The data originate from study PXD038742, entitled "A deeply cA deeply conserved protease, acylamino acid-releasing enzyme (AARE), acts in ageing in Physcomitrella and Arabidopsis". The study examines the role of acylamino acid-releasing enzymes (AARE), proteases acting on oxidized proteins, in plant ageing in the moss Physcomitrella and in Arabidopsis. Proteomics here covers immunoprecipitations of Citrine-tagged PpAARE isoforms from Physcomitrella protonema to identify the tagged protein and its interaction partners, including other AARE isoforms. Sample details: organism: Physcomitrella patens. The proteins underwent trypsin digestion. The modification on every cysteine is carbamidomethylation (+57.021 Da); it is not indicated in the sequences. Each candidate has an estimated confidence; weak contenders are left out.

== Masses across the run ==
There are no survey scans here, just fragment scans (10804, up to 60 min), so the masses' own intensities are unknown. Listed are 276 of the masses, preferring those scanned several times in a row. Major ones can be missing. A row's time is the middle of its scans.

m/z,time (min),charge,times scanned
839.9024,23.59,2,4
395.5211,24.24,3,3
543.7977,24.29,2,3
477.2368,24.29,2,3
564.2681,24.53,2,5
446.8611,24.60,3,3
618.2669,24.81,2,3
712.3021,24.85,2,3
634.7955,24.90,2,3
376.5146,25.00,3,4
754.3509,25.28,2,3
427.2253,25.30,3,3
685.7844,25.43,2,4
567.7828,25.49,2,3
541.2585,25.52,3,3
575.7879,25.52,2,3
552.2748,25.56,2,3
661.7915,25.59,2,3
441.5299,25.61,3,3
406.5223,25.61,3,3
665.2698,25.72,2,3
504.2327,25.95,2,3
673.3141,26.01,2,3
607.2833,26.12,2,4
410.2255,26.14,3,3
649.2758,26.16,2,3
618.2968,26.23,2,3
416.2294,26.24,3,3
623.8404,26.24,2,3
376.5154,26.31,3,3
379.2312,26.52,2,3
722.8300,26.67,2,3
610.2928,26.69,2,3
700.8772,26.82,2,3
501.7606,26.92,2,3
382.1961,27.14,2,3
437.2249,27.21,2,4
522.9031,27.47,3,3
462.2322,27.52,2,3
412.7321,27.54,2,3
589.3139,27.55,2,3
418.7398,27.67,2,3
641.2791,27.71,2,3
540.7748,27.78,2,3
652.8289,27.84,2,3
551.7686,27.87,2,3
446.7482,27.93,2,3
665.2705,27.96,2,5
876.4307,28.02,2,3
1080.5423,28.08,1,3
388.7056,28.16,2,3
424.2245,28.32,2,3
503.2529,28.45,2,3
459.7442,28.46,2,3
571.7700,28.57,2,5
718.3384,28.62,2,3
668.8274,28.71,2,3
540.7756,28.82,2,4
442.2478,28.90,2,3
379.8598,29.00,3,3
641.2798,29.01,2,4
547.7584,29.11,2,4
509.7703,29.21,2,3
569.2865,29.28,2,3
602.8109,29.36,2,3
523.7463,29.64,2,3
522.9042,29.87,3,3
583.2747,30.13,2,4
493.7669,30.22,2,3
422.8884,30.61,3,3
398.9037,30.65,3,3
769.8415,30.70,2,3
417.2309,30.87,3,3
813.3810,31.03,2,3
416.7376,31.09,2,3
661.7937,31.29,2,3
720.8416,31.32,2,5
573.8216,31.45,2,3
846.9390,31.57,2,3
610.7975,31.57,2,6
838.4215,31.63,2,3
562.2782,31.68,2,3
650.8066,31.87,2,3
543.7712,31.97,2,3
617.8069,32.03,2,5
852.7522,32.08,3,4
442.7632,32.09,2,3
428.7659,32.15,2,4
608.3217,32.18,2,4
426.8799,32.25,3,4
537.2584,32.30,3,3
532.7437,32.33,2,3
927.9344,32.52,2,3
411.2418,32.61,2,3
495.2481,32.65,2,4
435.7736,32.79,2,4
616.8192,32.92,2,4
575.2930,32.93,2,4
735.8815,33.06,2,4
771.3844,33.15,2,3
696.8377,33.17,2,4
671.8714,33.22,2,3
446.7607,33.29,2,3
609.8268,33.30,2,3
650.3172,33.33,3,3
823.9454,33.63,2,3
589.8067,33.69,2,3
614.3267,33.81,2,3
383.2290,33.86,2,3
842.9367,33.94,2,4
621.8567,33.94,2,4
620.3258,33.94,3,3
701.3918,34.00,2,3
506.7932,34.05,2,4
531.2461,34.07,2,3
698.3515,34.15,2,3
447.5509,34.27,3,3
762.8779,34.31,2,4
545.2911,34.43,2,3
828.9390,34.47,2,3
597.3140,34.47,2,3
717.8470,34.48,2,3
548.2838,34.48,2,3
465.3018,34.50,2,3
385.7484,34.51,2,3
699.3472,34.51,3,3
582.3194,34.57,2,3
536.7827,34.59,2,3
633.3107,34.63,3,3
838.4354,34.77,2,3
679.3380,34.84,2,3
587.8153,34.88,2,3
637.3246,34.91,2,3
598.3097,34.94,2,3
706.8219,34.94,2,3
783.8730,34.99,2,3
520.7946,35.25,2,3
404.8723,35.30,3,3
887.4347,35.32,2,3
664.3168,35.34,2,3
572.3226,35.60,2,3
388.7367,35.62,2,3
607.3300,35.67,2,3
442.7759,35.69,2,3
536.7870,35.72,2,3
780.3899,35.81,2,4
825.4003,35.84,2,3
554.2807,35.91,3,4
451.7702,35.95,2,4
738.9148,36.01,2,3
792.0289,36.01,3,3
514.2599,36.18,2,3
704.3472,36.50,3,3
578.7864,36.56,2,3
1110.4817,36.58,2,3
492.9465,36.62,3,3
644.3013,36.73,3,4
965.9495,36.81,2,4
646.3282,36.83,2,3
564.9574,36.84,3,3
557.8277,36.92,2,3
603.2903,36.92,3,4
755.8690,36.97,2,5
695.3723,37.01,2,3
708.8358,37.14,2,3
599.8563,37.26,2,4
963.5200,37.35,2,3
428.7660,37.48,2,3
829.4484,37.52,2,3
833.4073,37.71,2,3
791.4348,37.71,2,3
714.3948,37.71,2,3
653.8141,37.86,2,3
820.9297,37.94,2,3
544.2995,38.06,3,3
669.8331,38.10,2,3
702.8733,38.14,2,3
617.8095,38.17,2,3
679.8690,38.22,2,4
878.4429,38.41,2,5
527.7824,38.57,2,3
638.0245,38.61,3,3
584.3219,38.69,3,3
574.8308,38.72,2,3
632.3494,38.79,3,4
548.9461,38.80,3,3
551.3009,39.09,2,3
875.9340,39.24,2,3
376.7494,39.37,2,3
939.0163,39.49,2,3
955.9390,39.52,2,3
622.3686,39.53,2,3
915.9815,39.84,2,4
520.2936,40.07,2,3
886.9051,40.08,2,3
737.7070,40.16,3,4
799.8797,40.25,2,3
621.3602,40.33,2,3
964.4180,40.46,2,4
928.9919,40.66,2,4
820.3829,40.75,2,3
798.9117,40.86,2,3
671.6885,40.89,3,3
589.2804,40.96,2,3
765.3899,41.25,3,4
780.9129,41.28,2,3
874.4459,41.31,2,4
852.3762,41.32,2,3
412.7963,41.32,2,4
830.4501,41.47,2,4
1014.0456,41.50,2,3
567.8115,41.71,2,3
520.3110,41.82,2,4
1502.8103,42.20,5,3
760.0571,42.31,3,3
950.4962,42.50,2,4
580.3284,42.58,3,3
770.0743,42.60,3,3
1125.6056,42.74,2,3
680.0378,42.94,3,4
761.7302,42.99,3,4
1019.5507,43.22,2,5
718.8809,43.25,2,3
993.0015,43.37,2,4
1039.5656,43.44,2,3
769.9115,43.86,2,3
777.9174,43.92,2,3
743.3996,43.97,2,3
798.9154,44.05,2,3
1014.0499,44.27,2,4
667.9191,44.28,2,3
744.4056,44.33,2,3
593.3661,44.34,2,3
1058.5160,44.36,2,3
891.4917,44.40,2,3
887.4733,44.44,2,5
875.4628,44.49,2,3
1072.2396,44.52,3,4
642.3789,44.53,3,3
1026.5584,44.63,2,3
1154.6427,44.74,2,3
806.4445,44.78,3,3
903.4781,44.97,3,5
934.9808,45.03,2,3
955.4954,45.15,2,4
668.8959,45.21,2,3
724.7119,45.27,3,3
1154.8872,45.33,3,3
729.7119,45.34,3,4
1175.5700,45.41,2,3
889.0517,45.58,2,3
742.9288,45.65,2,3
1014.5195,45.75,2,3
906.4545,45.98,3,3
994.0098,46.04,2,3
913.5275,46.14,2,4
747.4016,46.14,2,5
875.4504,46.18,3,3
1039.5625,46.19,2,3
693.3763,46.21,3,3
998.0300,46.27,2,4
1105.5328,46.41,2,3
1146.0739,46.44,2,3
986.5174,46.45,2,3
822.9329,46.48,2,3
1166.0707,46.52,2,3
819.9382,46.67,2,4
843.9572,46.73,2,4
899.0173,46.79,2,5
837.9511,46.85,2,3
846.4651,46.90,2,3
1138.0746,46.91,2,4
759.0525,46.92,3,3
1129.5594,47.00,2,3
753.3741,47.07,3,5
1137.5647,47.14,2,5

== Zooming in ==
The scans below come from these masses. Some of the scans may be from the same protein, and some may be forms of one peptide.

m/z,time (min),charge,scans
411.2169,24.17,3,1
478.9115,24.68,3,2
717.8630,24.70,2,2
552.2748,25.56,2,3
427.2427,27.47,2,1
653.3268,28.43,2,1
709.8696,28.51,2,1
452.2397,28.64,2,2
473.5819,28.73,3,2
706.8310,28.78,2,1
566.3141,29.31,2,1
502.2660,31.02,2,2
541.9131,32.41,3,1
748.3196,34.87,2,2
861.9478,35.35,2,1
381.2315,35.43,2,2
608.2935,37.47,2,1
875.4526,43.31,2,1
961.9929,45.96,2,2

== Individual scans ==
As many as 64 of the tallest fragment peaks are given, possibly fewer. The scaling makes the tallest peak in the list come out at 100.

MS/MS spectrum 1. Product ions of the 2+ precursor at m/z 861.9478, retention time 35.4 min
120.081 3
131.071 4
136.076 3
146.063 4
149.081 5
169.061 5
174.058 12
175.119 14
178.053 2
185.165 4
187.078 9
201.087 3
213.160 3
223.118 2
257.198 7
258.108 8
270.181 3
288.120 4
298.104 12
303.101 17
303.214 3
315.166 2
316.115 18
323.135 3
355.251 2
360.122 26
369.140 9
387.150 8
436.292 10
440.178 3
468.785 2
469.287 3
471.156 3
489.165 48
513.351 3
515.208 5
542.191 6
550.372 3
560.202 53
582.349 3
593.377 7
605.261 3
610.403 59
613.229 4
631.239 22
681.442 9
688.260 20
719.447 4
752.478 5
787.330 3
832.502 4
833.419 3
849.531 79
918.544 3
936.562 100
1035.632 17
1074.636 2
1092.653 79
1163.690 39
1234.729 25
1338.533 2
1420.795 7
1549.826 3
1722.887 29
Rank 1: [+42.0106]-MEGEAAGVSPAAPPLKR (secure)
Source protein: Uncharacterized protein (LOC112278993, A0A2K1L4N4, Physcomitrium patens)
Matched peaks: 146.063 [a1]; 174.058 [b1]; 175.119 [y1]; 201.087 [EA internal]; 258.108 [GEA internal]; 298.104 [EGE-H2O internal]; 303.101 [b2]; 303.214 [y2]; 315.166 [AGVS internal]; 316.115 [EGE internal]; 360.122 [b3]; 387.150 [EGEA internal]; 436.292 [PPLK internal]; 468.785 [y9(2+)]; 471.156 [b4-H2O]; 489.165 [b4]; 513.351 [y4]; 542.191 [b5-H2O]; 560.202 [b5]; 582.349 [y12(2+)]; 593.377 [y5-NH3]; 610.403 [y5]; 613.229 [b6-H2O]; 631.239 [b6]; 681.442 [y6]; 688.260 [b7]; 752.478 [y7]; 787.330 [b8]; 832.502 [y8-NH3]; 849.531 [y8]; 918.544 [y9-H2O]; 936.562 [y9]; 1035.632 [y10]; 1074.636 [y11-H2O]; 1092.653 [y11]; 1163.690 [y12]; 1234.729 [y13]; 1420.795 [y15]; 1549.826 [y16]; 1722.887 [parent]

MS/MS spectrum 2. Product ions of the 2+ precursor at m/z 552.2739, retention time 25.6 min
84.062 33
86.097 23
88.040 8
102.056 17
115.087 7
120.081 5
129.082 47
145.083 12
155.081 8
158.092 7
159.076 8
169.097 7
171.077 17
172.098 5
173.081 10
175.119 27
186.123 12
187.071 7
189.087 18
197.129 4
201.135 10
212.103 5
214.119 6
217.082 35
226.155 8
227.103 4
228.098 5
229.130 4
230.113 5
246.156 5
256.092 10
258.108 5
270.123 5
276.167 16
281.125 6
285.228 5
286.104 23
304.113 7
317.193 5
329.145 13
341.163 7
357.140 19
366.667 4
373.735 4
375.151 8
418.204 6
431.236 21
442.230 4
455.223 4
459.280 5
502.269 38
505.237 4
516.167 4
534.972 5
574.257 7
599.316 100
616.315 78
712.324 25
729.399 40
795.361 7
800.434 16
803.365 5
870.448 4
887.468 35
Rank 1: TDSALNANAAR (secure)
Source protein: CR-type domain-containing protein (LOC112290664, A0A2K1JL20, Physcomitrium patens)
Matched peaks: 86.097 [imm L/I]; 88.040 [imm D]; 158.092 [y1-NH3]; 159.076 [SA internal]; 175.119 [y1]; 189.087 [a2]; 217.082 [b2]; 229.130 [y2-NH3]; 246.156 [y2]; 286.104 [b3-H2O]; 304.113 [b3]; 317.193 [y3]; 357.140 [b4-H2O]; 375.151 [b4]; 431.236 [y4]; 502.269 [y5]; 616.315 [y6]; 729.399 [y7]; 800.434 [y8]; 870.448 [y9-NH3]; 887.468 [y9]

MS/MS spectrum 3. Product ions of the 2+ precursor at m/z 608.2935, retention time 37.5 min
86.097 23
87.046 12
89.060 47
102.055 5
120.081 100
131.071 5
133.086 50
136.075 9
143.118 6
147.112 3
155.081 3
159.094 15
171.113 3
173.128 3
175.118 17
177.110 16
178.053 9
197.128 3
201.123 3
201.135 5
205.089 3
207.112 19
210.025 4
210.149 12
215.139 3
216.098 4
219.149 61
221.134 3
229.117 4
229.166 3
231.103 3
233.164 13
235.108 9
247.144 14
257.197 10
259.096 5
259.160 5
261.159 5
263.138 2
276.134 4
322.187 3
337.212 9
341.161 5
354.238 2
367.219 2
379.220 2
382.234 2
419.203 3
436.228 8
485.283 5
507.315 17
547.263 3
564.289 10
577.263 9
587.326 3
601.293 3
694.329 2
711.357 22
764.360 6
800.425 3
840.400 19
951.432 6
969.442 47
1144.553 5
Rank 1: FVEEFQNFR (secure)
Source protein: ABC transporter domain-containing protein (LOC112293872, A0A2K1J8K2, Physcomitrium patens)
Matched peaks: 102.055 [imm E]; 120.081 [imm F]; 175.118 [y1]; 201.123 [VE-CO internal]; 219.149 [a2]; 229.117 [VE internal]; 247.144 [b2]; 276.134 [FQ internal]; 322.187 [y2]; 419.203 [y3-NH3]; 436.228 [y3]; 547.263 [y4-NH3]; 564.289 [y4]; 694.329 [y5-NH3]; 711.357 [y5]; 840.400 [y6]; 951.432 [y7-H2O]; 969.442 [y7]

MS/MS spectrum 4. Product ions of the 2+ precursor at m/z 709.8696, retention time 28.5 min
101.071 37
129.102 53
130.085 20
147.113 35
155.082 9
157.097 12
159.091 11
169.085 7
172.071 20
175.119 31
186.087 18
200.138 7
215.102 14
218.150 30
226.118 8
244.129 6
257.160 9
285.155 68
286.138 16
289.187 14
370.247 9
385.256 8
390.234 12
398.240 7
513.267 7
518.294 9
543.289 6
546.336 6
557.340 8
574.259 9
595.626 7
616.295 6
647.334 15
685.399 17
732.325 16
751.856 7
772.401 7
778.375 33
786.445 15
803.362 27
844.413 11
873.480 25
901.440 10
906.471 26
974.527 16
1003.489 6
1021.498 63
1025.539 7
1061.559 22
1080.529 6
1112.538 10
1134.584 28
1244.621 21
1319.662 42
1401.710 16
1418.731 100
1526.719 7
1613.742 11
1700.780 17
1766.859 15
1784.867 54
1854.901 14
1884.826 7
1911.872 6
Rank 1: VGQIDKMEQTAAK (secure)
Source protein: CR-type domain-containing protein (LOC112290664, A0A2K1JL20, Physcomitrium patens)
Matched peaks: 101.071 [imm Q]; 129.102 [a2]; 130.085 [y1-NH3]; 147.113 [y1]; 157.097 [b2]; 186.087 [GQ internal]; 200.138 [y2-H2O]; 218.150 [y2]; 244.129 [DK internal]; 257.160 [a3]; 285.155 [b3]; 289.187 [y3]; 370.247 [a4]; 390.234 [y4]; 398.240 [b4]; 513.267 [b5]; 518.294 [y5]; 647.334 [y6]; 772.401 [b7]; 778.375 [y7]; 901.440 [b8]; 906.471 [y8]; 1003.489 [y9-H2O]; 1021.498 [y9]; 1112.538 [b10-H2O]; 1134.584 [y10]; 1244.621 [y11-H2O]; 1319.662 [y12]; 1418.731 [parent]
Likely co-fragmented peptide: VDAASTSTGATAPIR, charge 2, m/z 709.37; its peaks: 175.119 [y1]; 215.102 [b2]; 286.138 [b3]; 385.256 [y3]; 557.340 [y5]; 685.399 [y7]; 786.445 [y8]; 873.480 [y9]; 974.527 [y10]; 1061.559 [y11]

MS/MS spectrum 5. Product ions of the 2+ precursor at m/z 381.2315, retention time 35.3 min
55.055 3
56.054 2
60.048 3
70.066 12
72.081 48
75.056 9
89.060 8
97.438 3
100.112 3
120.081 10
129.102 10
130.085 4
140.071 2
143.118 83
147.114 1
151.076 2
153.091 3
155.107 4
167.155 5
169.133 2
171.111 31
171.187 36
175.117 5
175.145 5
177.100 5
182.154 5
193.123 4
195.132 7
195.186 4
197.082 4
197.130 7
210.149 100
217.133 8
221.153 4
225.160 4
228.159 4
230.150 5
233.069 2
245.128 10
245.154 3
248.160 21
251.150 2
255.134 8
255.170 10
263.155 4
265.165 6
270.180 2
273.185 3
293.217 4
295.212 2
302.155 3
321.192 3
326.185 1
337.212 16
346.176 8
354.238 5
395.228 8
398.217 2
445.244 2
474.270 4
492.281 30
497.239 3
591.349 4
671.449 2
Rank 1: GIVPFTK (secure)
Source protein: RNA helicase (LOC112284369, A9SY53, Physcomitrium patens)
Matched peaks: 70.066 [imm P]; 72.081 [imm V]; 120.081 [imm F]; 129.102 [y1-H2O]; 130.085 [y1-NH3]; 143.118 [a2]; 147.114 [y1]; 169.133 [VP-CO internal]; 171.111 [b2]; 197.130 [VP internal]; 217.133 [PF-CO internal]; 230.150 [y2-H2O]; 245.128 [PF internal]; 248.160 [y2]; 270.180 [b3]; 346.176 [PFT internal]; 395.228 [y3]; 445.244 [VPFT internal]; 474.270 [y4-H2O]; 492.281 [y4]; 591.349 [y5]

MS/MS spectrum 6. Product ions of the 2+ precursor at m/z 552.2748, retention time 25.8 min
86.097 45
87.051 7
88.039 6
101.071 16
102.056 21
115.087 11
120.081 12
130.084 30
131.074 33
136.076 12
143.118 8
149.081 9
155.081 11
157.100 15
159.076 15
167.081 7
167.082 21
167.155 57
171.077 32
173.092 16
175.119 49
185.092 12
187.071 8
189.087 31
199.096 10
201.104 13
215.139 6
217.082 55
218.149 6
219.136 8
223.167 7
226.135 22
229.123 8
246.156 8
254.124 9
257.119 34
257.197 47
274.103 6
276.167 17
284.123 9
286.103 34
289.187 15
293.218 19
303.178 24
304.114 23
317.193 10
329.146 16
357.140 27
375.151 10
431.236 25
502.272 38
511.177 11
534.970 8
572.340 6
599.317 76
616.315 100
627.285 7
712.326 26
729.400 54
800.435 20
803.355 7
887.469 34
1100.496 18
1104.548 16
The same precursor as scan 2 and at about the same time. Recurring here: that scan's y2, y3, y4, y5, y6, y7, y8 and y9.
Rank 1: TDSALNANAAR (secure)
Source protein: CR-type domain-containing protein (LOC112290664, A0A2K1JL20, Physcomitrium patens)
Matched peaks: 86.097 [imm L/I]; 88.039 [imm D]; 159.076 [SA internal]; 175.119 [y1]; 189.087 [a2]; 217.082 [b2]; 246.156 [y2]; 274.103 [DSA internal]; 286.103 [b3-H2O]; 304.114 [b3]; 317.193 [y3]; 357.140 [b4-H2O]; 375.151 [b4]; 431.236 [y4]; 502.272 [y5]; 616.315 [y6]; 729.400 [y7]; 800.435 [y8]; 887.469 [y9]

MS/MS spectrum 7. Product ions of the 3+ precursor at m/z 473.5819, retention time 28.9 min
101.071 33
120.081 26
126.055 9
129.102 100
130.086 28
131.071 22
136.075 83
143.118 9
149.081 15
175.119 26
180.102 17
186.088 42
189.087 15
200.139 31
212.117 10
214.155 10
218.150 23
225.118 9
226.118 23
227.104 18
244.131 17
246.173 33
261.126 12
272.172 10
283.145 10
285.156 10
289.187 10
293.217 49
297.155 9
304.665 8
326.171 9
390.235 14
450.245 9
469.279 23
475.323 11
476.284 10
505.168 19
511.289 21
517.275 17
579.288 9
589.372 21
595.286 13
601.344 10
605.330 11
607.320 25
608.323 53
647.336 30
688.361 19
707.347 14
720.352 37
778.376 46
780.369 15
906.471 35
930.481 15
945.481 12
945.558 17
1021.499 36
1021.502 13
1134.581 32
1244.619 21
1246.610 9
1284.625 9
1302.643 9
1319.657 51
The same neutral mass as scan 4, at another charge and at about the same time. The peaks in common include that scan's y3, y4, y6, y7, y8, y9, y10 and y12.
Rank 1: VGQIDKMEQTAAK (secure)
Source protein: CR-type domain-containing protein (LOC112290664, A0A2K1JL20, Physcomitrium patens)
Matched peaks: 101.071 [imm Q]; 129.102 [a2]; 130.086 [y1-NH3]; 200.139 [y2-H2O]; 218.150 [y2]; 226.118 [TAA-H2O internal]; 244.131 [TAA internal]; 285.156 [b3]; 289.187 [y3]; 390.235 [y4]; 647.336 [y6]; 778.376 [y7]; 906.471 [y8]; 1021.499 [y9]; 1134.581 [y10]; 1244.619 [y11-H2O]; 1302.643 [y12-NH3]; 1319.657 [y12]

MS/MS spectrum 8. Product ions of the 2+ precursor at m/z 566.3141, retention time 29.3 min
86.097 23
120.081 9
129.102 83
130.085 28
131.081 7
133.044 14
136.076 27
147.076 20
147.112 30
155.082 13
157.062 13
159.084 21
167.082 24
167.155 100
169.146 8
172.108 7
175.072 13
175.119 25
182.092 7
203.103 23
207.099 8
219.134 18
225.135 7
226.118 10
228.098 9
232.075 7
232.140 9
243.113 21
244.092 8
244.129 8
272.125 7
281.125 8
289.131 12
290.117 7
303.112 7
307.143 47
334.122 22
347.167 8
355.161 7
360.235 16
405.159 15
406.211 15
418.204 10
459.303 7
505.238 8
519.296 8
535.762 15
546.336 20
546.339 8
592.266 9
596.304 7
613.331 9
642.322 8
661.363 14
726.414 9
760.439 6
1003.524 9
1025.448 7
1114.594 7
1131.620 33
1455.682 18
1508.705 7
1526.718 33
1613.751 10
Rank 1: KDQLQIVCK (secure)
Source protein: CR-type domain-containing protein (LOC112290664, A0A2K1JL20, Physcomitrium patens)
Matched peaks: 86.097 [imm L/I]; 129.102 [y1-H2O]; 130.085 [y1-NH3]; 133.044 [imm C(cam)]; 147.112 [y1]; 226.118 [b2-H2O]; 244.129 [b2]; 289.131 [y2-H2O]; 290.117 [y2-NH3]; 307.143 [y2]; 355.161 [b3-NH3]; 406.211 [y3]; 519.296 [y4]; 596.304 [b5-NH3]; 613.331 [b5]; 726.414 [b6]; 760.439 [y6]; 1003.524 [y8]; 1131.620 [parent]

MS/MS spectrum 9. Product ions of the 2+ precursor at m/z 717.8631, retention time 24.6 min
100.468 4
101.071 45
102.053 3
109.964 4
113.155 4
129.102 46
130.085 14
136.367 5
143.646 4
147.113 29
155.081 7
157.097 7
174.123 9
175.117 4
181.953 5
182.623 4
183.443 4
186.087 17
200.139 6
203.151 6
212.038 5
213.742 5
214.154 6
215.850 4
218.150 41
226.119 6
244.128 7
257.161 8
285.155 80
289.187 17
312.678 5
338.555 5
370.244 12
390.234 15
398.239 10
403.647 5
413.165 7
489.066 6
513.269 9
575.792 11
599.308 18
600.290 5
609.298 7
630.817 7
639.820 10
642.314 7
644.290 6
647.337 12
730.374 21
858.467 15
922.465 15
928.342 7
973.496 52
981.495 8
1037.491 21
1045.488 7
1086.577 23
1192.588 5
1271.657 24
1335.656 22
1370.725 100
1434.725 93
Relative to scan 4, this peptide measures about 15.99 Da heavier. Shared peaks include scan 4's b3, b4, b5, y1, y2, y3, y4 and y6. Moved by the same mass: scan 4's y8 to 922.465, y9 to 1037.491, y12 to 1335.656.
Rank 1: VGQIDKM[+15.9949]EQTAAK (probable)
Source protein: CR-type domain-containing protein (LOC112290664, A0A2K1JL20, Physcomitrium patens)
Matched peaks: 101.071 [imm Q]; 102.053 [imm E]; 129.102 [a2]; 130.085 [y1-NH3]; 147.113 [y1]; 157.097 [b2]; 186.087 [GQ internal]; 200.139 [y2-H2O]; 218.150 [y2]; 244.128 [DK internal]; 257.161 [a3]; 285.155 [b3]; 289.187 [y3]; 370.244 [a4]; 390.234 [y4]; 398.239 [b4]; 513.269 [b5]; 575.792 [y10(2+)]; 600.290 [b11-H2O(2+)]; 609.298 [b11(2+)]; 630.817 [y11-H2O(2+)]; 639.820 [y11(2+)]; 647.337 [y6]; 730.374 [y7-CH4SO]; 858.467 [y8-CH4SO]; 922.465 [y8]; 973.496 [y9-CH4SO]; 981.495 [b9-CH4SO]; 1037.491 [y9]; 1045.488 [b9]; 1086.577 [y10-CH4SO]; 1271.657 [y12-CH4SO]; 1335.656 [y12]; 1434.725 [parent]

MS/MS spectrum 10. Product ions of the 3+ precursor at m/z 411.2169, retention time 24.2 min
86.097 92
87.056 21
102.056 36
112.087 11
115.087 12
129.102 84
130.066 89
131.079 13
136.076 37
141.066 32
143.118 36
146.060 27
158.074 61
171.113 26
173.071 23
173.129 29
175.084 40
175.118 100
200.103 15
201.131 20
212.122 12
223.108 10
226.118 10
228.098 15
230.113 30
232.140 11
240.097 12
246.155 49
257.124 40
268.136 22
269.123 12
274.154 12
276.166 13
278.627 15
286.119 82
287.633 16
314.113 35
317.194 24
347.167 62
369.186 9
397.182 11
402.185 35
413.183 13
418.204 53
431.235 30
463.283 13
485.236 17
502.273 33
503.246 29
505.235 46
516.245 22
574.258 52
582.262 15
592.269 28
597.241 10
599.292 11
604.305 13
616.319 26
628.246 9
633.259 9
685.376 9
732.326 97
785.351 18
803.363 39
Against scan 6, this peptide measures about 128.09 Da heavier. The peaks in common include scan 6's y1, y2, y3, y4 and y5. Moved by the same mass: that scan's b4 to 503.246 (b5 here).
Rank 1: KTDSALNANAAR (secure)
Source protein: CR-type domain-containing protein (LOC112290664, A0A2K1JL20, Physcomitrium patens)
Matched peaks: 86.097 [imm L/I]; 87.056 [imm N]; 112.087 [imm R-NH3]; 175.118 [y1]; 246.155 [y2]; 257.124 [ANA internal]; 317.194 [y3]; 431.235 [y4]; 485.236 [b5-H2O]; 502.273 [y5]; 503.246 [b5]; 616.319 [parent(2+)]

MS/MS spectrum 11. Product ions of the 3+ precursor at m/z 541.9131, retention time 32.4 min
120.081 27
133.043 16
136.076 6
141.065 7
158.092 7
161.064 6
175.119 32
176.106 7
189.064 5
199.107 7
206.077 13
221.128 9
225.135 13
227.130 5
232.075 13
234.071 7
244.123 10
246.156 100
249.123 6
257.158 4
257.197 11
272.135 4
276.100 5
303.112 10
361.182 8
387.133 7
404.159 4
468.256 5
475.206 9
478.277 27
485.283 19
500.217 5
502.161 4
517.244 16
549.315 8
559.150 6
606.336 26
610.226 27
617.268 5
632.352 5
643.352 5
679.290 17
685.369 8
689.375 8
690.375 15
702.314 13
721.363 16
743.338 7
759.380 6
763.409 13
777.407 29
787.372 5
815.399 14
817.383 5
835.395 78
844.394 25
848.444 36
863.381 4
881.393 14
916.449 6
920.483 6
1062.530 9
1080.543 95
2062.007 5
Rank 1: KDLCPECDGAGFVR (probable)
Source protein: CR-type domain-containing protein (LOC112290664, A0A2K1JL20, Physcomitrium patens)
Matched peaks: 120.081 [imm F]; 133.043 [imm C(cam)]; 158.092 [y1-NH3]; 175.119 [y1]; 257.158 [y2-NH3]; 361.182 [y7(2+)]; 387.133 [CPE internal]; 478.277 [y4]; 500.217 [b4-NH3]; 502.161 [PECD internal]; 517.244 [b4]; 549.315 [y5]; 606.336 [y6]; 721.363 [y7]; 743.338 [b6]; 863.381 [y8-H2O]; 881.393 [y8]

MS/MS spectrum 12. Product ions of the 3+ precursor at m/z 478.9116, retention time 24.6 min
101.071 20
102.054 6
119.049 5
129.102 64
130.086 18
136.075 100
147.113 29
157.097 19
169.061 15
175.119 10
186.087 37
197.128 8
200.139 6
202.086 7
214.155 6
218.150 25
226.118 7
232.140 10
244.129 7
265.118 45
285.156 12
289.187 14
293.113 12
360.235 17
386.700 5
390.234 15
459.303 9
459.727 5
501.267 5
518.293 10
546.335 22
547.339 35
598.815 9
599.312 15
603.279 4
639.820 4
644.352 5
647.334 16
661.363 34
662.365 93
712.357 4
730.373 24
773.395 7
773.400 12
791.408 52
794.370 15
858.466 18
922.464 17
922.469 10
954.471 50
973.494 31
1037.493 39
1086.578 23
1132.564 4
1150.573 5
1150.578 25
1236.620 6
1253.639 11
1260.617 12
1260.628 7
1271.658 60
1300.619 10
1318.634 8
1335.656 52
Same neutral mass as scan 9, at another charge and at about the same time. Shared peaks include scan 9's y2, y3, y4, y6, y8, y9, y11(2+) and y12.
Rank 1: VGQIDKM[+15.9949]EQTAAK (secure)
Source protein: CR-type domain-containing protein (LOC112290664, A0A2K1JL20, Physcomitrium patens)
Matched peaks: 101.071 [imm Q]; 102.054 [imm E]; 129.102 [a2]; 130.086 [y1-NH3]; 147.113 [y1]; 157.097 [b2]; 200.139 [y2-H2O]; 218.150 [y2]; 226.118 [TAA-H2O internal]; 244.129 [TAA internal]; 285.156 [b3]; 289.187 [y3]; 390.234 [y4]; 501.267 [y5-NH3]; 518.293 [y5]; 639.820 [y11(2+)]; 647.334 [y6]; 730.373 [y7-CH4SO]; 794.370 [y7]; 858.466 [y8-CH4SO]; 922.464 [y8]; 973.494 [y9-CH4SO]; 1037.493 [y9]; 1086.578 [y10-CH4SO]; 1132.564 [y10-H2O]; 1150.578 [y10]; 1260.628 [y11-H2O]; 1271.658 [y12-CH4SO]; 1318.634 [y12-NH3]; 1335.656 [y12]

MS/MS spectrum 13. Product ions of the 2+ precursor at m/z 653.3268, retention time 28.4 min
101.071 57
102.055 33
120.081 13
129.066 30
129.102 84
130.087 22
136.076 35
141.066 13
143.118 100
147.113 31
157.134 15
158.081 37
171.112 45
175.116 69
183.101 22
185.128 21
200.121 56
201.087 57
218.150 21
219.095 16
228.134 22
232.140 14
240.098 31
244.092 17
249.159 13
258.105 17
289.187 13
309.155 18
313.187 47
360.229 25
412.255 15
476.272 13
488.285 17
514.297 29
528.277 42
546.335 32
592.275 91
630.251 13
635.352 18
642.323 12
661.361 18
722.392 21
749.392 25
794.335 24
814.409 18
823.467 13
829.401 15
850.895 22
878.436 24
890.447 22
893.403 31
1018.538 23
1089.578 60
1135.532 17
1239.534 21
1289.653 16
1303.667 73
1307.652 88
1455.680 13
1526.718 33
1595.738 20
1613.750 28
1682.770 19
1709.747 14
Rank 1: AVEQENFQAAAK (secure)
Source protein: Uncharacterized protein (LOC112291411, A0A2K1JI99, Physcomitrium patens)
Matched peaks: 101.071 [imm Q]; 102.055 [imm E]; 120.081 [imm F]; 129.102 [y1-H2O]; 130.087 [y1-NH3]; 143.118 [a2]; 147.113 [y1]; 171.112 [b2]; 218.150 [y2]; 289.187 [y3]; 488.285 [y5]; 635.352 [y6]; 749.392 [y7]; 878.436 [y8]; 1135.532 [y10]
Likely co-fragmented peptide: LAQVVSDPSM[+15.9949]NK, charge 2, m/z 652.83; its peaks: 185.128 [b2]; 313.187 [b3]; 412.255 [b4]; 592.275 [y5]; 794.335 [y7]; 893.403 [y8]

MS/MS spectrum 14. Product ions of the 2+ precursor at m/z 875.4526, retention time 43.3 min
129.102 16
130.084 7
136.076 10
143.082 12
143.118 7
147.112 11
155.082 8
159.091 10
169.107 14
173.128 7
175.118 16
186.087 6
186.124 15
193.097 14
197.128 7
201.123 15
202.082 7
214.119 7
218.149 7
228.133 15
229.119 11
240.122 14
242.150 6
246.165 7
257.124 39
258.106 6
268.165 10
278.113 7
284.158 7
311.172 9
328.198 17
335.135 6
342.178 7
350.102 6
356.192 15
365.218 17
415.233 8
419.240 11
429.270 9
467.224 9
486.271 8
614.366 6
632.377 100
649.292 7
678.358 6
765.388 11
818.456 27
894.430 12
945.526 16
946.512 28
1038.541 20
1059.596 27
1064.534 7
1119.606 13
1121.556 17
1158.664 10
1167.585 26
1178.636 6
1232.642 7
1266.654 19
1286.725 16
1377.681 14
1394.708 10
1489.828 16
Rank 1: AANVQVEGYWPGLFAK (secure)
Source protein: 60S acidic ribosomal protein P1 (PHYPA_001681, A0A2K1LB52, Physcomitrium patens)
Matched peaks: 129.102 [y1-H2O]; 130.084 [y1-NH3]; 136.076 [imm Y]; 143.082 [b2]; 147.112 [y1]; 155.082 [PG internal]; 159.091 [imm W]; 186.087 [AN internal]; 186.124 [NV-CO internal]; 201.123 [y2-NH3]; 214.119 [NV internal]; 218.149 [y2]; 228.133 [VQ internal]; 229.119 [VE internal]; 257.124 [b3]; 268.165 [PGL internal]; 328.198 [a4]; 342.178 [NVQ internal]; 356.192 [b4]; 365.218 [y3]; 415.233 [PGLF internal]; 467.224 [b5-NH3]; 486.271 [PGLFA internal]; 632.377 [y6]; 818.456 [y7]; 1038.541 [y9]; 1167.585 [y10]; 1266.654 [y11]; 1377.681 [y12-NH3]; 1394.708 [y12]
Likely co-fragmented peptide: SDM[+15.9949]IGAVLGGSLNVPFR, charge 2, m/z 874.95; its peaks: 175.118 [y1]; 350.102 [b3]; 419.240 [y3]; 946.512 [y9]; 1059.596 [y10]; 1158.664 [y11]; 1286.725 [y13]

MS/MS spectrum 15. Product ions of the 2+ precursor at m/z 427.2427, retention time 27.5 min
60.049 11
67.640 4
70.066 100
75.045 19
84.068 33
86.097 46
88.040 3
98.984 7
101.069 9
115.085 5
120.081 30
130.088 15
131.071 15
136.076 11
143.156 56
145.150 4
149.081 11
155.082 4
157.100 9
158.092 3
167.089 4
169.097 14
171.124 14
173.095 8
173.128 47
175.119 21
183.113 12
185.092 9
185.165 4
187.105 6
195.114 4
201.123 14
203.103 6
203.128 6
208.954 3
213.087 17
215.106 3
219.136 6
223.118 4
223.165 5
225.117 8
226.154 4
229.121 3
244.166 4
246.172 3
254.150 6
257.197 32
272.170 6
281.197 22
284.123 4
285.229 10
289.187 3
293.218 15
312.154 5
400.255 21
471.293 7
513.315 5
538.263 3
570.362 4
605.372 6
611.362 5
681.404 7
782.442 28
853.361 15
Rank 1: APDVAPGVK (secure)
Source protein: Uncharacterized protein (LOC112278993, A0A2K1L4N4, Physcomitrium patens)
Matched peaks: 70.066 [imm P]; 88.040 [imm D]; 130.088 [y1-NH3]; 169.097 [b2]; 254.150 [PGV internal]; 284.123 [b3]; 312.154 [PDV internal]; 400.255 [y4]; 471.293 [y5]; 570.362 [y6]; 782.442 [y8]

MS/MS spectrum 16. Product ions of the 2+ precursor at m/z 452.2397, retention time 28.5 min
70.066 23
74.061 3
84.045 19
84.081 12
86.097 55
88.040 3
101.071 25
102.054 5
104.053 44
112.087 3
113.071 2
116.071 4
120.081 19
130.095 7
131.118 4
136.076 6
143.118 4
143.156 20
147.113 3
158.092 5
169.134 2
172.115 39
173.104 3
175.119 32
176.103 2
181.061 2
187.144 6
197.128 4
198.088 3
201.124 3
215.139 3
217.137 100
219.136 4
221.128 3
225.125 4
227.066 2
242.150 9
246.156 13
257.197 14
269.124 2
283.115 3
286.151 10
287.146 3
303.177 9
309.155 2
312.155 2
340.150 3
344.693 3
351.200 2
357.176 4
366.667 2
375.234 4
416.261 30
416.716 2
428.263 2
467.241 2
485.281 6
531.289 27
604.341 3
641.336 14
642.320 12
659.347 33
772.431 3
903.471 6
Rank 1: MLQDIQR (secure)
Source protein: RNA helicase (LOC112284369, A9SY53, Physcomitrium patens)
Matched peaks: 84.045 [imm Q-NH3]; 86.097 [imm L/I]; 88.040 [imm D]; 101.071 [imm Q]; 104.053 [imm M]; 112.087 [imm R-NH3]; 158.092 [y1-NH3]; 175.119 [y1]; 217.137 [a2]; 242.150 [LQ internal]; 286.151 [y2-NH3]; 303.177 [y2]; 357.176 [LQD internal]; 416.261 [y3]; 531.289 [y4]; 641.336 [y5-H2O]; 642.320 [y5-NH3]; 659.347 [y5]; 772.431 [y6]; 903.471 [parent]

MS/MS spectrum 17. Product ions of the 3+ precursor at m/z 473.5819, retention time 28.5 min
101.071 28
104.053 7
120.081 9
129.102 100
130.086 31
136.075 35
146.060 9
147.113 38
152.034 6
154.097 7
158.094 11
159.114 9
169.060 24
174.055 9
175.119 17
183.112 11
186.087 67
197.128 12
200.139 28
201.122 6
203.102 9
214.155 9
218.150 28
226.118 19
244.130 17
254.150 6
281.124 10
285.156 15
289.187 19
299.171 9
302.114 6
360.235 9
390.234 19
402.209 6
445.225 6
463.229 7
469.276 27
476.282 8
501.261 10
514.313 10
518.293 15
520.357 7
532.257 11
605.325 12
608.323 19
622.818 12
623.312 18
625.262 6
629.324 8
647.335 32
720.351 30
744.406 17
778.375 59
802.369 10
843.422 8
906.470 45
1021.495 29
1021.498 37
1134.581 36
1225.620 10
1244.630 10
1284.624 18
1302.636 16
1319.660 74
Same precursor as scan 7 and at about the same time. The peaks in common include that scan's y3, y4, y6, y7, y8, y9, y10 and y12.
Rank 1: VGQIDKMEQTAAK (secure)
Source protein: CR-type domain-containing protein (LOC112290664, A0A2K1JL20, Physcomitrium patens)
Matched peaks: 101.071 [imm Q]; 104.053 [imm M]; 129.102 [a2]; 130.086 [y1-NH3]; 147.113 [y1]; 186.087 [GQ internal]; 200.139 [y2-H2O]; 201.122 [y2-NH3]; 218.150 [y2]; 244.130 [DK internal]; 285.156 [b3]; 289.187 [y3]; 299.171 [GQI internal]; 390.234 [y4]; 445.225 [y8-NH3(2+)]; 518.293 [y5]; 622.818 [y11-H2O(2+)]; 623.312 [y11-NH3(2+)]; 629.324 [y6-H2O]; 647.335 [y6]; 778.375 [y7]; 906.470 [y8]; 1021.498 [y9]; 1134.581 [y10]; 1244.630 [y11-H2O]; 1302.636 [y12-NH3]; 1319.660 [y12]

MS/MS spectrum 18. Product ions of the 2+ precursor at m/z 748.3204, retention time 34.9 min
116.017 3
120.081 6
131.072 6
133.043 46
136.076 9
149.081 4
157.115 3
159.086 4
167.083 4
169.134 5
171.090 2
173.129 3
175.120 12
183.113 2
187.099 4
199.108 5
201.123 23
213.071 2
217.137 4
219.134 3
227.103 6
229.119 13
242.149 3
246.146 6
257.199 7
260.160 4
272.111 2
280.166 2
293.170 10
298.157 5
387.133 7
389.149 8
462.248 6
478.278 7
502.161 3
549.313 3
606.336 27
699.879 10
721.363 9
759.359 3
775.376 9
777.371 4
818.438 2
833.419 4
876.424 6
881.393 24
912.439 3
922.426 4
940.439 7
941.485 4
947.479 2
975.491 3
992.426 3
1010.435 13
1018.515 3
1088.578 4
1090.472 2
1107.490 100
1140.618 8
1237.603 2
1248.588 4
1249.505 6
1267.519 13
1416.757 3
Against scan 11, this peptide measures about 128.09 Da lighter. Recurring here: scan 11's y1, y4, y5, y6, y7 and y8. Moved by the same mass: scan 11's b4 to 389.149 (b3 here).
Rank 1: DLCPECDGAGFVR (secure)
Source protein: CR-type domain-containing protein (LOC112290664, A0A2K1JL20, Physcomitrium patens)
Matched peaks: 120.081 [imm F]; 133.043 [imm C(cam)]; 175.120 [y1]; 199.108 [PE-CO internal]; 201.123 [a2]; 227.103 [PE internal]; 229.119 [b2]; 387.133 [CPE internal]; 389.149 [b3]; 478.278 [y4]; 502.161 [PECD internal]; 549.313 [y5]; 606.336 [y6]; 721.363 [y7]; 881.393 [y8]; 992.426 [y9-H2O]; 1010.435 [y9]; 1090.472 [y10-NH3]; 1107.490 [y10]; 1249.505 [y11-H2O]; 1267.519 [y11]

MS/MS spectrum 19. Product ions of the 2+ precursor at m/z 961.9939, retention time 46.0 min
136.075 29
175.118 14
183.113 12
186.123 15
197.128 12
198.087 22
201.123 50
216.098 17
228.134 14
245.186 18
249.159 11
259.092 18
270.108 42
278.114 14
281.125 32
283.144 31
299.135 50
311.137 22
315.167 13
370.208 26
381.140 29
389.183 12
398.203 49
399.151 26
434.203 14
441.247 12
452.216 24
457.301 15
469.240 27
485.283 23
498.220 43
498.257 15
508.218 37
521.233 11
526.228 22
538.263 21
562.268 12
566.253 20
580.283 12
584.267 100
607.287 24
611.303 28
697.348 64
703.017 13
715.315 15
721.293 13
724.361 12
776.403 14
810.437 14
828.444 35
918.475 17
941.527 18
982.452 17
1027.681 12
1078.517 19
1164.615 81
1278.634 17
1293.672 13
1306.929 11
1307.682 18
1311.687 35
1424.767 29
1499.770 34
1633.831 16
Rank 1: FYNTVVEELPSNVADLL (probable)
Source protein: a variant or close relative of RNA helicase (LOC112284369, A9SY53, Physcomitrium patens)
Matched peaks: 136.075 [imm Y]; 245.186 [y2]; 283.144 [a2]; 311.137 [b2]; 508.218 [b4-H2O]; 526.228 [b4]; 607.287 [b5-H2O]; 724.361 [b6]; 810.437 [y8-H2O]; 828.444 [y8]; 941.527 [y9]; 982.452 [b8]; 1078.517 [b9-NH3]

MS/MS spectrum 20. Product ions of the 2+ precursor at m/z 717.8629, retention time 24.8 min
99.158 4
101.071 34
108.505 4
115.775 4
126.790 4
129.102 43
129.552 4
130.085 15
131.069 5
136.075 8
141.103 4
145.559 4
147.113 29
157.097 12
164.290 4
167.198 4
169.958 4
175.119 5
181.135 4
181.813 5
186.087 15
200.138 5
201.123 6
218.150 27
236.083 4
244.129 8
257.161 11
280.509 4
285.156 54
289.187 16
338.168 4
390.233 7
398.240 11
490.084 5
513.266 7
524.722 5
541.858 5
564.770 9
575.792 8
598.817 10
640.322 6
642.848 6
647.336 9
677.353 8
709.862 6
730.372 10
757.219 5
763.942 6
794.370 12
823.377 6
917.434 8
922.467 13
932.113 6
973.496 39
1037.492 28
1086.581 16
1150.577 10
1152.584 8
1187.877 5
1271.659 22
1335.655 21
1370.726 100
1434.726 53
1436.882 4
The same precursor as scan 9 and at about the same time. The peaks in common include scan 9's y2, y3, y4, y6, y8, y9, y10(2+) and y12.
Rank 1: VGQIDKM[+15.9949]EQTAAK (probable)
Source protein: CR-type domain-containing protein (LOC112290664, A0A2K1JL20, Physcomitrium patens)
Matched peaks: 101.071 [imm Q]; 129.102 [a2]; 130.085 [y1-NH3]; 147.113 [y1]; 157.097 [b2]; 186.087 [GQ internal]; 200.138 [y2-H2O]; 201.123 [y2-NH3]; 218.150 [y2]; 244.129 [DK internal]; 257.161 [a3]; 285.156 [b3]; 289.187 [y3]; 390.233 [y4]; 398.240 [b4]; 513.266 [b5]; 564.770 [b10-H2O(2+)]; 575.792 [y10(2+)]; 647.336 [y6]; 730.372 [y7-CH4SO]; 794.370 [y7]; 917.434 [b8]; 922.467 [y8]; 973.496 [y9-CH4SO]; 1037.492 [y9]; 1086.581 [y10-CH4SO]; 1150.577 [y10]; 1271.659 [y12-CH4SO]; 1335.655 [y12]; 1434.726 [parent]

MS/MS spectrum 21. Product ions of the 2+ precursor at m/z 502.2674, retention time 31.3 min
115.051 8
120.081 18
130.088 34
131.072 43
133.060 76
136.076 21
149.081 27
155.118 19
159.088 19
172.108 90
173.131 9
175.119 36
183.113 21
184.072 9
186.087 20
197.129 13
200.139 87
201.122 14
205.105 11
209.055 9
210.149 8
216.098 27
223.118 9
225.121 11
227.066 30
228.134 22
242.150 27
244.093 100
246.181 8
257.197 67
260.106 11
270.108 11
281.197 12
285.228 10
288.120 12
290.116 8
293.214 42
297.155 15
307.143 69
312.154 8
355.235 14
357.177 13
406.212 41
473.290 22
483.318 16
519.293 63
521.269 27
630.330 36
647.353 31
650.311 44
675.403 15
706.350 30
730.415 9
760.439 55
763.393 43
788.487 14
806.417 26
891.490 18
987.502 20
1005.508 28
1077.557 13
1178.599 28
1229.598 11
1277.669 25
Against scan 8, this peptide measures about 128.09 Da lighter. Recurring here: scan 8's y2, y3, y4 and y6.
Rank 1: DQLQIVCK (secure)
Source protein: CR-type domain-containing protein (LOC112290664, A0A2K1JL20, Physcomitrium patens)
Matched peaks: 130.088 [y1-NH3]; 216.098 [a2]; 227.066 [b2-NH3]; 244.093 [b2]; 290.116 [y2-NH3]; 307.143 [y2]; 355.235 [LQI internal]; 357.177 [b3]; 406.212 [y3]; 519.293 [y4]; 630.330 [y5-NH3]; 647.353 [y5]; 760.439 [y6]
Likely co-fragmented peptide: NIVTADKLESTASR, charge 3, m/z 502.27; its peaks: 175.119 [y1]; 228.134 [b2]; 521.269 [y5]; 650.311 [y6]; 763.393 [y7]; 891.490 [y8]; 1077.557 [y10]; 1178.599 [y11]; 1277.669 [y12]

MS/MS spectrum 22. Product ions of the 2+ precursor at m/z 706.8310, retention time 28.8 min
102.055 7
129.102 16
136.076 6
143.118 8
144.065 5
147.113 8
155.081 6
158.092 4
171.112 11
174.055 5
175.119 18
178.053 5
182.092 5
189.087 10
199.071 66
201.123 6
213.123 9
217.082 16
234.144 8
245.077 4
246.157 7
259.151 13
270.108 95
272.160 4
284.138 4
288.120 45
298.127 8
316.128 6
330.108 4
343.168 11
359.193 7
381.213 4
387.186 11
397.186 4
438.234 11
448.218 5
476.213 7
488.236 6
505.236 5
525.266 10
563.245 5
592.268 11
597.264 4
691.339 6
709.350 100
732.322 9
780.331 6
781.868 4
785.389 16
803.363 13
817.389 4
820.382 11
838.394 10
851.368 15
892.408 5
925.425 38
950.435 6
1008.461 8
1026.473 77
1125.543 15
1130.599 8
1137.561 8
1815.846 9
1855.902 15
Rank 1: DTAVTSEPSSGFSK (secure)
Source protein: Uncharacterized protein (LOC112291411, A0A2K1JI99, Physcomitrium patens)
Matched peaks: 102.055 [imm E]; 129.102 [y1-H2O]; 143.118 [AV-CO internal]; 147.113 [y1]; 171.112 [AV internal]; 189.087 [a2]; 199.071 [b2-H2O]; 201.123 [VT internal]; 217.082 [b2]; 234.144 [y2]; 270.108 [b3-H2O]; 272.160 [TAV internal]; 288.120 [b3]; 359.193 [a4]; 381.213 [y3]; 387.186 [b4]; 438.234 [y4]; 476.213 [PSSGF internal]; 488.236 [b5]; 525.266 [y5]; 563.245 [PSSGFS internal]; 691.339 [y7-H2O]; 709.350 [y7]; 820.382 [y8-H2O]; 838.394 [y8]; 925.425 [y9]; 1008.461 [y10-H2O]; 1026.473 [y10]; 1125.543 [y11]

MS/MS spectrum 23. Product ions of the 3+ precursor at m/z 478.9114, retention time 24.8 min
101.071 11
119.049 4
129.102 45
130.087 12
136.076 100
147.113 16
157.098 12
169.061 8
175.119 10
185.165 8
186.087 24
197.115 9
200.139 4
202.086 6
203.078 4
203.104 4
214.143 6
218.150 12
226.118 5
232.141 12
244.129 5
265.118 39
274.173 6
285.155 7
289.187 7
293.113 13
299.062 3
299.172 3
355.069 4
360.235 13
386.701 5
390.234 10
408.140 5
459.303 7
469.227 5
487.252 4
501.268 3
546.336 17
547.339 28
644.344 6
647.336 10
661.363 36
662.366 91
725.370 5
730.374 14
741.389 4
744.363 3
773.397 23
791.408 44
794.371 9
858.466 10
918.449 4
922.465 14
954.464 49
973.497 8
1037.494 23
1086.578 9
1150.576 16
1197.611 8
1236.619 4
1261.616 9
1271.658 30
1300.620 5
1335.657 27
The same precursor as scan 12 and at about the same time. Shared peaks include that scan's y3, y4, y6, y7, y8, y9, y10 and y12.
Rank 1: VGQIDKM[+15.9949]EQTAAK (secure)
Source protein: CR-type domain-containing protein (LOC112290664, A0A2K1JL20, Physcomitrium patens)
Matched peaks: 101.071 [imm Q]; 129.102 [a2]; 130.087 [y1-NH3]; 147.113 [y1]; 157.098 [b2]; 200.139 [y2-H2O]; 218.150 [y2]; 226.118 [TAA-H2O internal]; 244.129 [TAA internal]; 285.155 [b3]; 289.187 [y3]; 299.172 [GQI internal]; 390.234 [y4]; 501.268 [y5-NH3]; 647.336 [y6]; 730.374 [y7-CH4SO]; 794.371 [y7]; 858.466 [y8-CH4SO]; 922.465 [y8]; 973.497 [y9-CH4SO]; 1037.494 [y9]; 1086.578 [y10-CH4SO]; 1150.576 [y10]; 1261.616 [y11-NH3]; 1271.658 [y12-CH4SO]; 1335.657 [y12]

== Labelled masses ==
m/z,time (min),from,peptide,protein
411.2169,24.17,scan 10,KTDSALNANAAR,CR-type domain-containing protein (A0A2K1JL20)
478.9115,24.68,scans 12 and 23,VGQIDKM[+15.9949]EQTAAK,CR-type domain-containing protein (A0A2K1JL20)
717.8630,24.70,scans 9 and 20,VGQIDKM[+15.9949]EQTAAK,CR-type domain-containing protein (A0A2K1JL20)
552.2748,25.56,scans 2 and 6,TDSALNANAAR,CR-type domain-containing protein (A0A2K1JL20)
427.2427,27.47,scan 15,APDVAPGVK,Uncharacterized protein (A0A2K1L4N4)
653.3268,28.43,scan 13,AVEQENFQAAAK,Uncharacterized protein (A0A2K1JI99)
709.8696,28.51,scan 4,VGQIDKMEQTAAK,CR-type domain-containing protein (A0A2K1JL20)
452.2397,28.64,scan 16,MLQDIQR,RNA helicase (A9SY53)
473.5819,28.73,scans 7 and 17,VGQIDKMEQTAAK,CR-type domain-containing protein (A0A2K1JL20)
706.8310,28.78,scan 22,DTAVTSEPSSGFSK,Uncharacterized protein (A0A2K1JI99)
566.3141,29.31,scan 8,KDQLQIVCK,CR-type domain-containing protein (A0A2K1JL20)
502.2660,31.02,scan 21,DQLQIVCK,CR-type domain-containing protein (A0A2K1JL20)
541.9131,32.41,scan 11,KDLCPECDGAGFVR,CR-type domain-containing protein (A0A2K1JL20)
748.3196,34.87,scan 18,DLCPECDGAGFVR,CR-type domain-containing protein (A0A2K1JL20)
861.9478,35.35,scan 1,[+42.0106]-MEGEAAGVSPAAPPLKR,Uncharacterized protein (A0A2K1L4N4)
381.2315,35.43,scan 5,GIVPFTK,RNA helicase (A9SY53)
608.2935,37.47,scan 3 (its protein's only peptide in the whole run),FVEEFQNFR,ABC transporter domain-containing protein (A0A2K1J8K2) (rests on one peptide)
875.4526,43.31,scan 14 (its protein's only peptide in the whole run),AANVQVEGYWPGLFAK,60S acidic ribosomal protein P1 (A0A2K1LB52) (rests on one peptide)
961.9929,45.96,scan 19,FYNTVVEELPSNVADLL,a variant or close relative of RNA helicase (A9SY53)

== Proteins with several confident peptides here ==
- Scans 1 and 15: 2 peptides of Uncharacterized protein (LOC112278993, A0A2K1L4N4, Physcomitrium patens). These scans cover residues 1-17 and 119-127 of its 249 residues.
- Scans 2, 4, 6, 7, 8, 9, 10, 11, 12, 17, 18, 20, 21 and 23: 7 peptides of CR-type domain-containing protein (LOC112290664, A0A2K1JL20, Physcomitrium patens). These scans cover residues 85-119 and 127-139 of its 143 residues.
- Scans 5, 16 and 19: 3 peptides of RNA helicase (LOC112284369, A9SY53, Physcomitrium patens) or of its close relatives.
- Scans 13 and 22: 2 peptides of Uncharacterized protein (LOC112291411, A0A2K1JI99, Physcomitrium patens). These scans cover residues 155-166 and 280-293 of its 713 residues.